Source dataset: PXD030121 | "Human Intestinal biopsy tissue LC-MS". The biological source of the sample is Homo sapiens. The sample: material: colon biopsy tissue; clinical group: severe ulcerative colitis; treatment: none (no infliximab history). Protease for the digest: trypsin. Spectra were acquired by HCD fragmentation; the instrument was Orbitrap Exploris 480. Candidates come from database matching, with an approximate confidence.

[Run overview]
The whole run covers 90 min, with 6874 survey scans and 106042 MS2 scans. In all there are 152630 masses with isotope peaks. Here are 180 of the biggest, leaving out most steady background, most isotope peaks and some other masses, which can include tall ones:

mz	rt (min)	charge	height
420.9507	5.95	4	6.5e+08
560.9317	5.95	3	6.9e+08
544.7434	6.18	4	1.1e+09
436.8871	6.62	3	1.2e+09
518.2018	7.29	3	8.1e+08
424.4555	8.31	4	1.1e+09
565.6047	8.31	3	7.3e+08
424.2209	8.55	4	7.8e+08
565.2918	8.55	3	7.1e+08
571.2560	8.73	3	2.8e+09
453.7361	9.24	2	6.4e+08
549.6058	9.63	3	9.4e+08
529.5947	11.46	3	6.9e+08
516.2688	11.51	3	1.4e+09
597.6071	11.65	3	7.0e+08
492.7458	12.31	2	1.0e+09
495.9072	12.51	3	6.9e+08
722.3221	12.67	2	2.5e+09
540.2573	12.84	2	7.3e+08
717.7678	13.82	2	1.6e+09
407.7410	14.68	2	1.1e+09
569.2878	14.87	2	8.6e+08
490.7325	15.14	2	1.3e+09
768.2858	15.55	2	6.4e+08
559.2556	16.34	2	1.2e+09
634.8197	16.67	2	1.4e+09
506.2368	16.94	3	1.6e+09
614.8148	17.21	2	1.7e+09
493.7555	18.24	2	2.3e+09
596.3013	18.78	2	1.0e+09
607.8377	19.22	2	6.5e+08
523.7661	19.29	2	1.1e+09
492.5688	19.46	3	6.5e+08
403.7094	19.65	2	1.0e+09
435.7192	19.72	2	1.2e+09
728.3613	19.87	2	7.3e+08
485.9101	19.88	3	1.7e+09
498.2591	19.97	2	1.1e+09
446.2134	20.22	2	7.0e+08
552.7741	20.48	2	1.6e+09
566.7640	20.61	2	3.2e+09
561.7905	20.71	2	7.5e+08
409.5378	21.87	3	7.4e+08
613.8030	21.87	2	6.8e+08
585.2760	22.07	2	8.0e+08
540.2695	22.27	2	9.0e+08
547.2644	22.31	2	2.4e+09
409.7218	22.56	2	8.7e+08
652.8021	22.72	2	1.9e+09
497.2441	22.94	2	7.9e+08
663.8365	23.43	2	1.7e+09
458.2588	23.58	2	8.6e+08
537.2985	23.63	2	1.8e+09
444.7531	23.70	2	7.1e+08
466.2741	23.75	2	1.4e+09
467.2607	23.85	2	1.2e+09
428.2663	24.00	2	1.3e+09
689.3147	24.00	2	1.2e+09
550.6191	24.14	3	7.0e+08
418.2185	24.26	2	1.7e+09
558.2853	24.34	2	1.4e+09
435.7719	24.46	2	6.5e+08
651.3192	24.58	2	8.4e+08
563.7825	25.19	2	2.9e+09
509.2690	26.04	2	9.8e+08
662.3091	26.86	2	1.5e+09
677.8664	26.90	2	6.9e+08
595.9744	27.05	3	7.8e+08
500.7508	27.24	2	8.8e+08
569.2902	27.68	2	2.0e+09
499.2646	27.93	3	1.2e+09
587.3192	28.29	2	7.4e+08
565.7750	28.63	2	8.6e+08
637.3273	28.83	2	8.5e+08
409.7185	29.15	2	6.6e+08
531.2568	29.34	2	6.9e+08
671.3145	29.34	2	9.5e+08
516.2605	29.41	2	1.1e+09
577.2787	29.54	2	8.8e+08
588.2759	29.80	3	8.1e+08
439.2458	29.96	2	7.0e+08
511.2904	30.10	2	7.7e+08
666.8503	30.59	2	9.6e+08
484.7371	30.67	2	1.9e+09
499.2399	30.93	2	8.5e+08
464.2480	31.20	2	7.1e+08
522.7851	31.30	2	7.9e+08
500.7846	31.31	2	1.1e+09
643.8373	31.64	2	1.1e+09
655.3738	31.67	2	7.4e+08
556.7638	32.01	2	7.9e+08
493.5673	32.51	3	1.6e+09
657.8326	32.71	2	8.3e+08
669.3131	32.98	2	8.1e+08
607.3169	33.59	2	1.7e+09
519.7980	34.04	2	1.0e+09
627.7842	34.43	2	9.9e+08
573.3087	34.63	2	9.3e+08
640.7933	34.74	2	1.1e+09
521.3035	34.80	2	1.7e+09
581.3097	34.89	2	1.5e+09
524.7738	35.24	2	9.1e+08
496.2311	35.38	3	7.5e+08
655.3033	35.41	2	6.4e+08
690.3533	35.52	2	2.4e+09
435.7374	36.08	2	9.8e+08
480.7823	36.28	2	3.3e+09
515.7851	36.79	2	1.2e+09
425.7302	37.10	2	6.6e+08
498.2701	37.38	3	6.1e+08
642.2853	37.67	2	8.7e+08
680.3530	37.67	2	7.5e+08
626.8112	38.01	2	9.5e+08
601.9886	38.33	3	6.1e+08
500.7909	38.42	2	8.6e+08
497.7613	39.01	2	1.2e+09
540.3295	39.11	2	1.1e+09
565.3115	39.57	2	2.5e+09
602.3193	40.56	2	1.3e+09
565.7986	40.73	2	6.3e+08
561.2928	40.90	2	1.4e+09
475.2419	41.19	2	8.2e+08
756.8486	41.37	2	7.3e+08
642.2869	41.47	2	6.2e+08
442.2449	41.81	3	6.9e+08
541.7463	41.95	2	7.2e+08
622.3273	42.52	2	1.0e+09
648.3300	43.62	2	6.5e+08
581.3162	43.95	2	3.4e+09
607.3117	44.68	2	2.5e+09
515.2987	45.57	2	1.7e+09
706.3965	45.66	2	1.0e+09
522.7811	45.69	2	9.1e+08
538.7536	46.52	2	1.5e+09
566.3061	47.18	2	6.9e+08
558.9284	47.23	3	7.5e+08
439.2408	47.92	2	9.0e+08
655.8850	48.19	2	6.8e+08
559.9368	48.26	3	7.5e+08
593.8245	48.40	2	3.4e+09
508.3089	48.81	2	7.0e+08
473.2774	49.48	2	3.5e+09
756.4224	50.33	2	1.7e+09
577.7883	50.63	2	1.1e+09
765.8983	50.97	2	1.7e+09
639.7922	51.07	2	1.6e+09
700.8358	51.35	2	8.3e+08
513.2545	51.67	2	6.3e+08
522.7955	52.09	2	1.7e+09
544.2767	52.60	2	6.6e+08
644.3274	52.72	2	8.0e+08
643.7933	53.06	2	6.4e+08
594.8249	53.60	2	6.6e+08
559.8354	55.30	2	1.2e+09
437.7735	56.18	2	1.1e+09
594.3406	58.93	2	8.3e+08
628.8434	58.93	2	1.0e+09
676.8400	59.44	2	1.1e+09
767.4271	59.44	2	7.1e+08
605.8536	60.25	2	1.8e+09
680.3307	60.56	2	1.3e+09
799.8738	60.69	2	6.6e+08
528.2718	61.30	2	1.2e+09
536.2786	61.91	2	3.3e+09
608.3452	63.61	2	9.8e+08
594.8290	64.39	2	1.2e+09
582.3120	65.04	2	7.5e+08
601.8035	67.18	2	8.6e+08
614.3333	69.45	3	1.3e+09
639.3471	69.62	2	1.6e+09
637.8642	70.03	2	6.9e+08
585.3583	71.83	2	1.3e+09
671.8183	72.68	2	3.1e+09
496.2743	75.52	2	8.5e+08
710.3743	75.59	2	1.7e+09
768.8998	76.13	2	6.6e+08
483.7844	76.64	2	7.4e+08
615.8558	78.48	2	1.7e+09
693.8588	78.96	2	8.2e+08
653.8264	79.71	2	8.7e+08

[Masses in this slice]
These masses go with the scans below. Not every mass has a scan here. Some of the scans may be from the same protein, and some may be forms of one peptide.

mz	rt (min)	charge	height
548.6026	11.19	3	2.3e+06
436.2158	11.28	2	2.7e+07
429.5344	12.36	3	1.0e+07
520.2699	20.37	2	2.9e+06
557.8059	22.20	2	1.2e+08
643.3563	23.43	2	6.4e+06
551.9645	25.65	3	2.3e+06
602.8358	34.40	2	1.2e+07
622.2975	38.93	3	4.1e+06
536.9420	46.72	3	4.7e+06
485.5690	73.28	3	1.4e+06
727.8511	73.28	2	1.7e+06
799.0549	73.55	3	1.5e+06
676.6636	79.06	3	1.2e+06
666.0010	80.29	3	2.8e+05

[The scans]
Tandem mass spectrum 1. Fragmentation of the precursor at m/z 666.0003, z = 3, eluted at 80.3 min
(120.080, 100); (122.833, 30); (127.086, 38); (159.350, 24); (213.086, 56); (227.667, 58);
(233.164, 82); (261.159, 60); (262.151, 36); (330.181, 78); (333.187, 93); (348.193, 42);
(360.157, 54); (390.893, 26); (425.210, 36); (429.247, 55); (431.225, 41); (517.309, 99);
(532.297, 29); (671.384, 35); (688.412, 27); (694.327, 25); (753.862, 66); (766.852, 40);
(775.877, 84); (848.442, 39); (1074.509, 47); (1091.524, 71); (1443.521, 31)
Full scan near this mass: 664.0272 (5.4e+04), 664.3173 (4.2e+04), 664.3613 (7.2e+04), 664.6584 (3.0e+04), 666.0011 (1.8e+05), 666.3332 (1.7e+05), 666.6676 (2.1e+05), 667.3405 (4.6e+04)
Ranking:
- LFSVPDFVGDAC[+57.0215]K[+43.0058]AIASR | high
Assigned peaks: 262.151 [y2], 333.187 [y3], 517.309 [y5], 688.412 [y6], 848.442 [y7], 1091.524 [y10], 261.159 [b2], 348.193 [b3], 775.877 [b14++], 671.384 [y6-NH3], 1074.509 [y10-NH3], 330.181 [b3-H2O], 429.247 [b4-H2O], 766.852 [b14-H2O++], 233.164 [a2], 213.086 [int PD], 360.157 [int PDF], 120.080 [immonium F]

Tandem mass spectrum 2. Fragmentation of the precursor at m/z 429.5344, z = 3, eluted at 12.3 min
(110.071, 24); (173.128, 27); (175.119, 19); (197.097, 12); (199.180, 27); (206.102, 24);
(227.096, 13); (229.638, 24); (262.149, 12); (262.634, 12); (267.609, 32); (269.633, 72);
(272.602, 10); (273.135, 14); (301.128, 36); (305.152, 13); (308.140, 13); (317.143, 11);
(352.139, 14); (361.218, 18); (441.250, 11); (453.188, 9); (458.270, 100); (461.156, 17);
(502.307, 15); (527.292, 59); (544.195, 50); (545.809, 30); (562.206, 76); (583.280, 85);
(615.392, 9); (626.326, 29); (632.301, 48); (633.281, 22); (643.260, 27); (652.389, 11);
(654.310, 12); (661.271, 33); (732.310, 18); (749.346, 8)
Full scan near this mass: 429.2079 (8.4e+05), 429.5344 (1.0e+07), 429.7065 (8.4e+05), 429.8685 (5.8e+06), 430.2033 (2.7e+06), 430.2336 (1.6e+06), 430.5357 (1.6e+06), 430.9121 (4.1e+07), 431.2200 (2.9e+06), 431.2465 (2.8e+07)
Ranking:
- HYC[+57.0215]TVAN[-17.0265]PVSR | high
Assigned peaks: 175.119 [y1], 262.149 [y2], 361.218 [y3], 458.270 [y4], 229.638 [y4++], 626.326 [y6], 301.128 [b2], 461.156 [b3], 562.206 [b4], 661.271 [b5], 732.310 [b6], 269.633 [y5-NH3++], 305.152 [y6-NH3++], 544.195 [b4-H2O], 272.602 [b4-H2O++], 643.260 [b5-H2O], 273.135 [a2], 633.281 [a5], 110.071 [immonium H]

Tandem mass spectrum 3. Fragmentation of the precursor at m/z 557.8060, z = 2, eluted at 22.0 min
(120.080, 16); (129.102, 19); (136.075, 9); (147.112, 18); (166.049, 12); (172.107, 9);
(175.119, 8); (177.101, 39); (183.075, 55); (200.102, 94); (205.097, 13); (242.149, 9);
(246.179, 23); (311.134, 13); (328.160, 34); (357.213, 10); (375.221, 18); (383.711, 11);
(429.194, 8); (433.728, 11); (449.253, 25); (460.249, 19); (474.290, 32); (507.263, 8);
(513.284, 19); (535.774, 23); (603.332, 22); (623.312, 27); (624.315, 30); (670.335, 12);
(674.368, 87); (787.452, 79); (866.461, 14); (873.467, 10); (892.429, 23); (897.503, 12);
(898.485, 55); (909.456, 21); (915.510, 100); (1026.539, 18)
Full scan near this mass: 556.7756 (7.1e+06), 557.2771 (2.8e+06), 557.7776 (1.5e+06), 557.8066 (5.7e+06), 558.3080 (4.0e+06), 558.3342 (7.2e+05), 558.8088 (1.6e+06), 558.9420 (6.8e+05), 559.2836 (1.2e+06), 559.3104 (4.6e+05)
Ranking:
- AQQLAEVEVK | very high
Assigned peaks: 147.112 [y1], 246.179 [y2], 375.221 [y3], 474.290 [y4], 603.332 [y5], 674.368 [y6], 787.452 [y7], 915.510 [y8], 200.102 [b2], 328.160 [b3], 129.102 [y1-H2O], 357.213 [y3-H2O], 897.503 [y8-H2O], 898.485 [y8-NH3], 449.253 [y8-H2O++], 1026.539 [y9-NH3], 513.284 [y9-H2O++], 183.075 [b2-NH3], 311.134 [b3-NH3], 623.312 [b6-H2O], 172.107 [a2], 242.149 [int QL], 429.194 [int AEVE]

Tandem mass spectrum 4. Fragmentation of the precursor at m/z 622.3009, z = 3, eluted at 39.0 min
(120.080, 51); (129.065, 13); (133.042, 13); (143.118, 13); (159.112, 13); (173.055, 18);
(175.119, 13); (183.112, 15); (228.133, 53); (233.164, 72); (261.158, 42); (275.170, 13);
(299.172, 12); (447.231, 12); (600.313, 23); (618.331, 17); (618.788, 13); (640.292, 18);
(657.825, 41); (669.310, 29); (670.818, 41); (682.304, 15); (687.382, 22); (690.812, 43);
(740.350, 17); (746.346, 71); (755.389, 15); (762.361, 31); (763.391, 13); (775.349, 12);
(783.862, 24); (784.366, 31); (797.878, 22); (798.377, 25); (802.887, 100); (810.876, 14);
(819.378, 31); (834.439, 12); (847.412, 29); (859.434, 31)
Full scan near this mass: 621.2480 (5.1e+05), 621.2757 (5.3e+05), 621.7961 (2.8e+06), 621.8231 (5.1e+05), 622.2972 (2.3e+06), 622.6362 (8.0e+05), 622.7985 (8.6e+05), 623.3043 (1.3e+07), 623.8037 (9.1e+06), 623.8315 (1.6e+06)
Ranking:
- GAVASVTFDDFHK[+43.0058]NSAR | high
Assigned peaks: 175.119 [y1], 447.231 [y4], 618.331 [y5], 755.389 [y6], 640.292 [y10++], 690.812 [y11++], 740.350 [y12++], 783.862 [y13++], 819.378 [y14++], 129.065 [b2], 228.133 [b3], 299.172 [b4], 600.313 [y5-H2O], 682.304 [y11-NH3++], 775.349 [y13-NH3++], 810.876 [y14-NH3++], 120.080 [immonium F], 784.366 [y13++ iso1]

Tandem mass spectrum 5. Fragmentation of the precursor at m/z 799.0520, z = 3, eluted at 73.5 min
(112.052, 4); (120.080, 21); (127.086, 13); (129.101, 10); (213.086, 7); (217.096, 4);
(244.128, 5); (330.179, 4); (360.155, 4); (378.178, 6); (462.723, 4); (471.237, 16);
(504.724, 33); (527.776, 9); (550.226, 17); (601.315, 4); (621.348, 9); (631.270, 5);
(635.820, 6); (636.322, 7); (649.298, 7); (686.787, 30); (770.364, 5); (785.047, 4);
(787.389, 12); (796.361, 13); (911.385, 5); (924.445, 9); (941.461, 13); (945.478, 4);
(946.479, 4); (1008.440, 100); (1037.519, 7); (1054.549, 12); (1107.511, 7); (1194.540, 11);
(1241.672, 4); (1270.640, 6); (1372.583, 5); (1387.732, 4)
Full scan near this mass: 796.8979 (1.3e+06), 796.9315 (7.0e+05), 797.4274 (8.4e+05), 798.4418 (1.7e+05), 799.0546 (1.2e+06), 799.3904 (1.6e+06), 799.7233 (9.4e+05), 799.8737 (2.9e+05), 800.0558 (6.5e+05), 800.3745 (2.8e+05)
Ranking:
- KDPQETAK[+43.0058]LFSVPDFVGDAC[+57.0215]K | high
Assigned peaks: 378.178 [y3], 550.226 [y5], 649.298 [y6], 796.361 [y7], 911.385 [y8], 1008.440 [y9], 504.724 [y9++], 1107.511 [y10], 1194.540 [y11], 244.128 [b2], 770.364 [b7], 941.461 [b8], 471.237 [b8++], 1054.549 [b9], 527.776 [b9++], 601.315 [b10++], 129.101 [y1-H2O], 924.445 [b8-NH3], 462.723 [b8-NH3++], 1037.519 [b9-NH3], 1270.640 [b11-H2O], 635.820 [b11-H2O++], 636.322 [b11-NH3++], 213.086 [int DP], 360.155 [int PDF], 631.270 [int PDFVGD], 120.080 [immonium F]

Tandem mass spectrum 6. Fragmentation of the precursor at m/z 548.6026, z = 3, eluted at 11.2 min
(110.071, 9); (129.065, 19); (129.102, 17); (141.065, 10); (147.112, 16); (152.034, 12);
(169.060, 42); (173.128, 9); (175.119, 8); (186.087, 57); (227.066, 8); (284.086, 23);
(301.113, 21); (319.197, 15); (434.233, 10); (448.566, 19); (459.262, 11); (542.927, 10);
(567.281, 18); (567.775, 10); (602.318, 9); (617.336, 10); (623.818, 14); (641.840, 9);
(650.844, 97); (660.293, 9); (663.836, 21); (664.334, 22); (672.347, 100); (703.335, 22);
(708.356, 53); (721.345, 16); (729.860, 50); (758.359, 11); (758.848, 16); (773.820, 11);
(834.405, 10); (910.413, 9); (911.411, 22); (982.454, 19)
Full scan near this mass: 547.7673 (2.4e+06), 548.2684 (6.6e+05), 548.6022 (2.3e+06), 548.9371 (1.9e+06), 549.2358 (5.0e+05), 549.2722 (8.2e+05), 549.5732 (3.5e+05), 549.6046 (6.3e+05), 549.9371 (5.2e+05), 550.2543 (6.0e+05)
Ranking:
- GQDPLADRGEK[+43.0058]DTAK | moderate
Assigned peaks: 147.112 [y1], 319.197 [y3], 567.281 [y10++], 623.818 [y11++], 672.347 [y12++], 448.566 [y12+++], 729.860 [y13++], 186.087 [b2], 301.113 [b3], 129.102 [y1-H2O], 663.836 [y12-NH3++], 721.345 [y13-NH3++], 169.060 [b2-NH3], 284.086 [b3-NH3], 542.927 [precursor-NH3+++], 664.334 [y12-NH3++ iso1]

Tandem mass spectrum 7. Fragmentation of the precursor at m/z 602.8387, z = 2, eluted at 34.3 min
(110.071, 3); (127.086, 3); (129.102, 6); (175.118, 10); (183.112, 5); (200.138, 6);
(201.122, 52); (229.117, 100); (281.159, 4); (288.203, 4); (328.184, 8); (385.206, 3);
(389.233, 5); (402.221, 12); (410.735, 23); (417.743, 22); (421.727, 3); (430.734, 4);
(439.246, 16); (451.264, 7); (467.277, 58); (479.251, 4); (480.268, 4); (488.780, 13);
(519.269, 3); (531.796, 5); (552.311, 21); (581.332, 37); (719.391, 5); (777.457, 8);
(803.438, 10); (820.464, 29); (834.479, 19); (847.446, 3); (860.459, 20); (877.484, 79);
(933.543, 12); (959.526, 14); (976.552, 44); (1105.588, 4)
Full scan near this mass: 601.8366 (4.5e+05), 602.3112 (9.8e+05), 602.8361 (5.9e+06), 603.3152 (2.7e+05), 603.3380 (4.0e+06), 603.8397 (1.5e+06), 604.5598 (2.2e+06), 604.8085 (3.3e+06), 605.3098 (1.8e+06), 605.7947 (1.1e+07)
Ranking:
- VEVGPK[+43.0058]TYIR | high
Assigned peaks: 175.118 [y1], 288.203 [y2], 451.264 [y3], 552.311 [y4], 820.464 [y6], 410.735 [y6++], 877.484 [y7], 439.246 [y7++], 976.552 [y8], 488.780 [y8++], 1105.588 [y9], 229.117 [b2], 328.184 [b3], 385.206 [b4], 803.438 [y6-NH3], 402.221 [y6-NH3++], 860.459 [y7-NH3], 430.734 [y7-NH3++], 959.526 [y8-NH3], 480.268 [y8-NH3++], 201.122 [a2]

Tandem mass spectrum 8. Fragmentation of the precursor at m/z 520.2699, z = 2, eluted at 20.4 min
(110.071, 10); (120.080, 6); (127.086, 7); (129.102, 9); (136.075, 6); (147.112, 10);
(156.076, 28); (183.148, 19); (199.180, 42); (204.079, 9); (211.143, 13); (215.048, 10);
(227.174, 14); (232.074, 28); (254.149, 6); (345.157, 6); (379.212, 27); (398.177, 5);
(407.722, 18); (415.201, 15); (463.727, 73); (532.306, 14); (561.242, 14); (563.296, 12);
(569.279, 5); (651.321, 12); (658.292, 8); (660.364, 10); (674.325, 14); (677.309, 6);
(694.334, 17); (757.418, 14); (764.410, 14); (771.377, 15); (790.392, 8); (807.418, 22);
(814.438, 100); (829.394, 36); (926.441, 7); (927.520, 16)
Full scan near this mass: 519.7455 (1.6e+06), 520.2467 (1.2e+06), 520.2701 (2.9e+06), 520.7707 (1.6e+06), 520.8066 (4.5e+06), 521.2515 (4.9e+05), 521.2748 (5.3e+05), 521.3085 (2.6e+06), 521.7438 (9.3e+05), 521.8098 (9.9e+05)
Ranking:
- IPPYHYIH | very high
Assigned peaks: 156.076 [y1], 569.279 [y4], 829.394 [y6], 415.201 [y6++], 926.441 [y7], 463.727 [y7++], 211.143 [b2], 771.377 [b6], 183.148 [a2], 398.177 [int PYH], 561.242 [int PYHY], 658.292 [int PPYHY], 674.325 [int PYHYI], 110.071 [immonium H], 136.075 [immonium Y]

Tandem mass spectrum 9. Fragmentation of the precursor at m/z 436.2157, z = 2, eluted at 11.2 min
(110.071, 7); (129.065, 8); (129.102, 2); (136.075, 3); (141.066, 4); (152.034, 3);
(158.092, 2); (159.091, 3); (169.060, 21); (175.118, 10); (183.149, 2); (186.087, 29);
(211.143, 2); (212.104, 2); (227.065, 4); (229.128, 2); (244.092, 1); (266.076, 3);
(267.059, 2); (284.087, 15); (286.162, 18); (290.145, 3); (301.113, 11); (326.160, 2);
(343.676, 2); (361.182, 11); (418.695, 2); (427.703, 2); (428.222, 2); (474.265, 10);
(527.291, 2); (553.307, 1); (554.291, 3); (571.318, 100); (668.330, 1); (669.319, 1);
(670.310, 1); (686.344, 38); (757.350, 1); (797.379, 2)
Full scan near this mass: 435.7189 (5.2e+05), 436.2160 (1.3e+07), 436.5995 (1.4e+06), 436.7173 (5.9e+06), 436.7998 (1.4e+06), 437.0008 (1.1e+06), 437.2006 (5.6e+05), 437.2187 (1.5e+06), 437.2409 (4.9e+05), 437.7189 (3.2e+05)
Ranking:
- GQDPLADR | very high
Assigned peaks: 175.118 [y1], 290.145 [y2], 361.182 [y3], 474.265 [y4], 571.318 [y5], 286.162 [y5++], 686.344 [y6], 343.676 [y6++], 186.087 [b2], 301.113 [b3], 553.307 [y5-H2O], 554.291 [y5-NH3], 668.330 [y6-H2O], 669.319 [y6-NH3], 797.379 [y7-NH3], 169.060 [b2-NH3], 284.087 [b3-NH3], 158.092 [a2], 427.703 [precursor-NH3++], 183.149 [int PL-CO], 211.143 [int PL], 244.092 [int QD]

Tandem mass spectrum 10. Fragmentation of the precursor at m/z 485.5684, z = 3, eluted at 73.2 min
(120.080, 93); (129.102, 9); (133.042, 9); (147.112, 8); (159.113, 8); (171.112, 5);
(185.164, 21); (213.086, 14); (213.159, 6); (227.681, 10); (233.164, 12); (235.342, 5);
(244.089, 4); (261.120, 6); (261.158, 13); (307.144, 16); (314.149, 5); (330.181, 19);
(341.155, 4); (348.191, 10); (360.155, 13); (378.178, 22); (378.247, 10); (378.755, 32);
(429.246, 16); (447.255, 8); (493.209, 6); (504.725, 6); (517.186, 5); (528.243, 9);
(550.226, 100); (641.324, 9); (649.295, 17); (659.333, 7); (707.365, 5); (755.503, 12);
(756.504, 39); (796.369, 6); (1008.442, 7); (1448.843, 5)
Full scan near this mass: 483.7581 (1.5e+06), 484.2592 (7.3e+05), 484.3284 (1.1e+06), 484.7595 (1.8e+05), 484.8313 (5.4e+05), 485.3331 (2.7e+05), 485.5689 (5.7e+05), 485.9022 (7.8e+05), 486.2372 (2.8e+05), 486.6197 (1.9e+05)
Relative to scan 1, the neutral mass is about 541.30 Da lighter. The peaks in common include that scan's b2 and b3. Shifted by that mass: that scan's y6 to 147.112 (y1 here), y7 to 307.144 (y2 here), y10 to 550.226 (y5 here).
Ranking:
- LFSVPDFVGDAC[+57.0215]K | very high
Assigned peaks: 147.112 [y1], 307.144 [y2], 378.178 [y3], 493.209 [y4], 550.226 [y5], 649.295 [y6], 796.369 [y7], 1008.442 [y9], 504.725 [y9++], 261.158 [b2], 348.191 [b3], 447.255 [b4], 659.333 [b6], 129.102 [y1-H2O], 330.181 [b3-H2O], 429.246 [b4-H2O], 641.324 [b6-H2O], 233.164 [a2], 213.086 [int PD], 360.155 [int PDF], 120.080 [immonium F], 133.042 [immonium C(cam)]

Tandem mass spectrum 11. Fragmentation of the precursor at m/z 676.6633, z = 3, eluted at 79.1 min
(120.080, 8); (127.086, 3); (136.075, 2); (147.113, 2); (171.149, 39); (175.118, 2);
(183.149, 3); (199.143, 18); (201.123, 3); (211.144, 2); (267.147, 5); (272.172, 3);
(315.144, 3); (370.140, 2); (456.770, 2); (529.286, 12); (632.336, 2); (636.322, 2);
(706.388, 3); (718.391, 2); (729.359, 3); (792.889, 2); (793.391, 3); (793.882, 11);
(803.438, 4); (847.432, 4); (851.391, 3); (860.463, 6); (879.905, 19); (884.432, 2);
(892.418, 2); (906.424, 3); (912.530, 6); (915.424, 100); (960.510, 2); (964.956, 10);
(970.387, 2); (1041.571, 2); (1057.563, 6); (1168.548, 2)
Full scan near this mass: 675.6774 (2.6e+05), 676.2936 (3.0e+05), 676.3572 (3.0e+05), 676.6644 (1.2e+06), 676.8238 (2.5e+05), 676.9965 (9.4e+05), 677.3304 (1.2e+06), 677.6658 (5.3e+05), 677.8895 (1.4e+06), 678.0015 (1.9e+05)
Ranking:
- VVAGDEWLFEGPGTYIPR and a sodium ion in place of a proton (+21.982 Da), position not fixed by the fragments | high
Assigned peaks: 175.118 [y1], 272.172 [y2], 706.388 [y6], 803.438 [y7], 860.463 [y8], 636.322 [y11++], 729.359 [y12++], 793.882 [y13++], 851.391 [y14++], 879.905 [y15++], 915.424 [y16++], 964.956 [y17++], 199.143 [b2], 632.336 [y5-NH3], 906.424 [y16-H2O++], 171.149 [a2], 183.149 [int IP-CO], 211.144 [int IP], 120.080 [immonium F], 136.075 [immonium Y]

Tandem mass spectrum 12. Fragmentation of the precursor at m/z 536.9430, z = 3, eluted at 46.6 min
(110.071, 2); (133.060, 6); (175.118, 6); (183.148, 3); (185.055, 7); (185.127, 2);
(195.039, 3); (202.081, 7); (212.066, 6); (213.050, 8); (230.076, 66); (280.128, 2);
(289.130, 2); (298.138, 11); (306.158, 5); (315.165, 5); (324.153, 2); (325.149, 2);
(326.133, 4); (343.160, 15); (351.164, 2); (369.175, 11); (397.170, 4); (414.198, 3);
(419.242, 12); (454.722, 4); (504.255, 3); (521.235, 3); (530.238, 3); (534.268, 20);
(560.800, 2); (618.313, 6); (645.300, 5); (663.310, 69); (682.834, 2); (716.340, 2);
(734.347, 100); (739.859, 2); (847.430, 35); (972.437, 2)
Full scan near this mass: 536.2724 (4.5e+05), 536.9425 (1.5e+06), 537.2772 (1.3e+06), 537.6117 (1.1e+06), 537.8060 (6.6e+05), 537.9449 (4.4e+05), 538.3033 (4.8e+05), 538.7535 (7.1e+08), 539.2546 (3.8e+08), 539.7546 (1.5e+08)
Ranking:
- IPPYHYIHVLDQN | very low
- DNLYLRTVPC[+57.0215]TTR | very low
Assigned peaks for the leading candidate: 133.060 [y1], 560.800 [b9++], 739.859 [y12-NH3++], 183.148 [a2], 110.071 [immonium H]

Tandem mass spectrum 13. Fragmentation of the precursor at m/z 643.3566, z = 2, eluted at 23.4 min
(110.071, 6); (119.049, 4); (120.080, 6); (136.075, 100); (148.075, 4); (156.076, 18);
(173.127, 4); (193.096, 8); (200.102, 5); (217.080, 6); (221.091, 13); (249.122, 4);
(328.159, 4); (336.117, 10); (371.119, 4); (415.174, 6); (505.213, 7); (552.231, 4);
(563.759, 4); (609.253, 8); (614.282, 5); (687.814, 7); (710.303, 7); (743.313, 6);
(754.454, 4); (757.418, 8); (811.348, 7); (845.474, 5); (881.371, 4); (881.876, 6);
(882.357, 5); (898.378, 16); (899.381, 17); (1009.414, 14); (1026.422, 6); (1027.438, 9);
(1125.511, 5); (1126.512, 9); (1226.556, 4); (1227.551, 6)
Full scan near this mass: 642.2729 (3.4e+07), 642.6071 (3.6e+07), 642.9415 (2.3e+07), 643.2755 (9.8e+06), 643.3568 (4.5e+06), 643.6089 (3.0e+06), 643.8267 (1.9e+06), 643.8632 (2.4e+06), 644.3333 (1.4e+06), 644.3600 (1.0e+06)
Ranking:
- AQQLAEVEVK[+43.0058]K | very low
Assigned peaks: 845.474 [y7], 200.102 [b2], 328.159 [b3], 757.418 [y6-NH3]

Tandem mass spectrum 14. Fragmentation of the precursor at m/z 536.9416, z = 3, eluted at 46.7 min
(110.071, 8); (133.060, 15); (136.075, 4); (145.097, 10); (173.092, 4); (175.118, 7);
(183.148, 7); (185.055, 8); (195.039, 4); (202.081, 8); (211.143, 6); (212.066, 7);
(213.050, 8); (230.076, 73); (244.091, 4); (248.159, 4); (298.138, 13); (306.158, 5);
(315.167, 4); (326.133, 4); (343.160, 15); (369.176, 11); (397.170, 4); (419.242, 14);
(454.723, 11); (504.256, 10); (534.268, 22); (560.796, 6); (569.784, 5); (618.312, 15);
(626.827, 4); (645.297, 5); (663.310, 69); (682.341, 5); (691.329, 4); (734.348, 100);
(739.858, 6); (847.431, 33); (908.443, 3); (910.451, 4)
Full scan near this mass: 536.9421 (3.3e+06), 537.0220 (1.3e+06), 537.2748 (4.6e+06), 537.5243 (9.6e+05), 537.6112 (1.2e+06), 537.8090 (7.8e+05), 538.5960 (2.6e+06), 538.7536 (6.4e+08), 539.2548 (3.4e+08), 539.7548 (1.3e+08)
Ranking:
- IPPYHYIHVLDQN | low
Assigned peaks: 133.060 [y1], 569.784 [y9++], 211.143 [b2], 560.796 [b9++], 244.091 [y2-NH3], 691.329 [y11-NH3++], 739.858 [y12-NH3++], 183.148 [a2], 110.071 [immonium H], 136.075 [immonium Y]

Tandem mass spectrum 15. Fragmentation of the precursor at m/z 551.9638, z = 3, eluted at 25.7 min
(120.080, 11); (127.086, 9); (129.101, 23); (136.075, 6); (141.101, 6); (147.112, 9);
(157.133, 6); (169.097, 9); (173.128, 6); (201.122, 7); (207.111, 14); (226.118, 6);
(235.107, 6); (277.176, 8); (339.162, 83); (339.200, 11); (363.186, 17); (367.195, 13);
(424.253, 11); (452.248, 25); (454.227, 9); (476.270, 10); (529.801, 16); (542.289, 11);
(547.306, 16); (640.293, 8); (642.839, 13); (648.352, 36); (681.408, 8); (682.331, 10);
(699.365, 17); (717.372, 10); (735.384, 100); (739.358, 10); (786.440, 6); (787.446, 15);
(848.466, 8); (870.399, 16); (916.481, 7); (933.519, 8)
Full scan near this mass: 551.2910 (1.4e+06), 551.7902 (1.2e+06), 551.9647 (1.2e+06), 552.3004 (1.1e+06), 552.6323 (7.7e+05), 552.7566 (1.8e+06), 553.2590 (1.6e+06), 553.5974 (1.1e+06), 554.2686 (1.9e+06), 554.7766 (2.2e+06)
Ranking:
- GEKDTAK[+43.0058]SLQPLAPR | very low
- GEK[+43.0058]DTAKSLQPLAPR | very low
Assigned peaks for the leading candidate: 277.176 [y5++], 681.408 [y6]

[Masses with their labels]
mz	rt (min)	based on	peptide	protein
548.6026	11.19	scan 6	GQDPLADRGEK[+43.0058]DTAK (uncertain)	MVP, if the peptide is right
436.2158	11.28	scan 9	GQDPLADR	MVP
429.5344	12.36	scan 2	HYC[+57.0215]TVAN[-17.0265]PVSR	MVP
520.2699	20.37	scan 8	IPPYHYIH	MVP
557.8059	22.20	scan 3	AQQLAEVEVK	MVP
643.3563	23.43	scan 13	AQQLAEVEVK[+43.0058]K (only a guess)	MVP, if the peptide is right
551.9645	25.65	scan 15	GEKDTAK[+43.0058]SLQPLAPR (only a guess)	MVP, if the peptide is right
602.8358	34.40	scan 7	VEVGPK[+43.0058]TYIR	MVP
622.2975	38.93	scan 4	GAVASVTFDDFHK[+43.0058]NSAR	MVP
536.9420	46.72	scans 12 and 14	IPPYHYIHVLDQN (uncertain)	MVP, if the peptide is right
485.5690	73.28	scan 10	LFSVPDFVGDAC[+57.0215]K	MVP
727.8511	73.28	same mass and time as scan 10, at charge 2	LFSVPDFVGDAC[+57.0215]K	MVP
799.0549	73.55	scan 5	KDPQETAK[+43.0058]LFSVPDFVGDAC[+57.0215]K	MVP
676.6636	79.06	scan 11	VVAGDEWLFEGPGTYIPR with a sodium ion in place of a proton (+21.982 Da); the site is not settled	MVP
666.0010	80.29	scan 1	LFSVPDFVGDAC[+57.0215]K[+43.0058]AIASR	MVP

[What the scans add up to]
- Scans 1, 2, 3, 4, 5, 7, 8, 9, 10 and 11: 10 peptides of Major vault protein (MVP, Q14764). These scans cover residues 10-17, 28-37, 57-67, 137-154, 430-437, 553-578, 581-597 and 784-793 of its 893 residues. Scans 6, 12, 13, 14 and 15 may belong here too.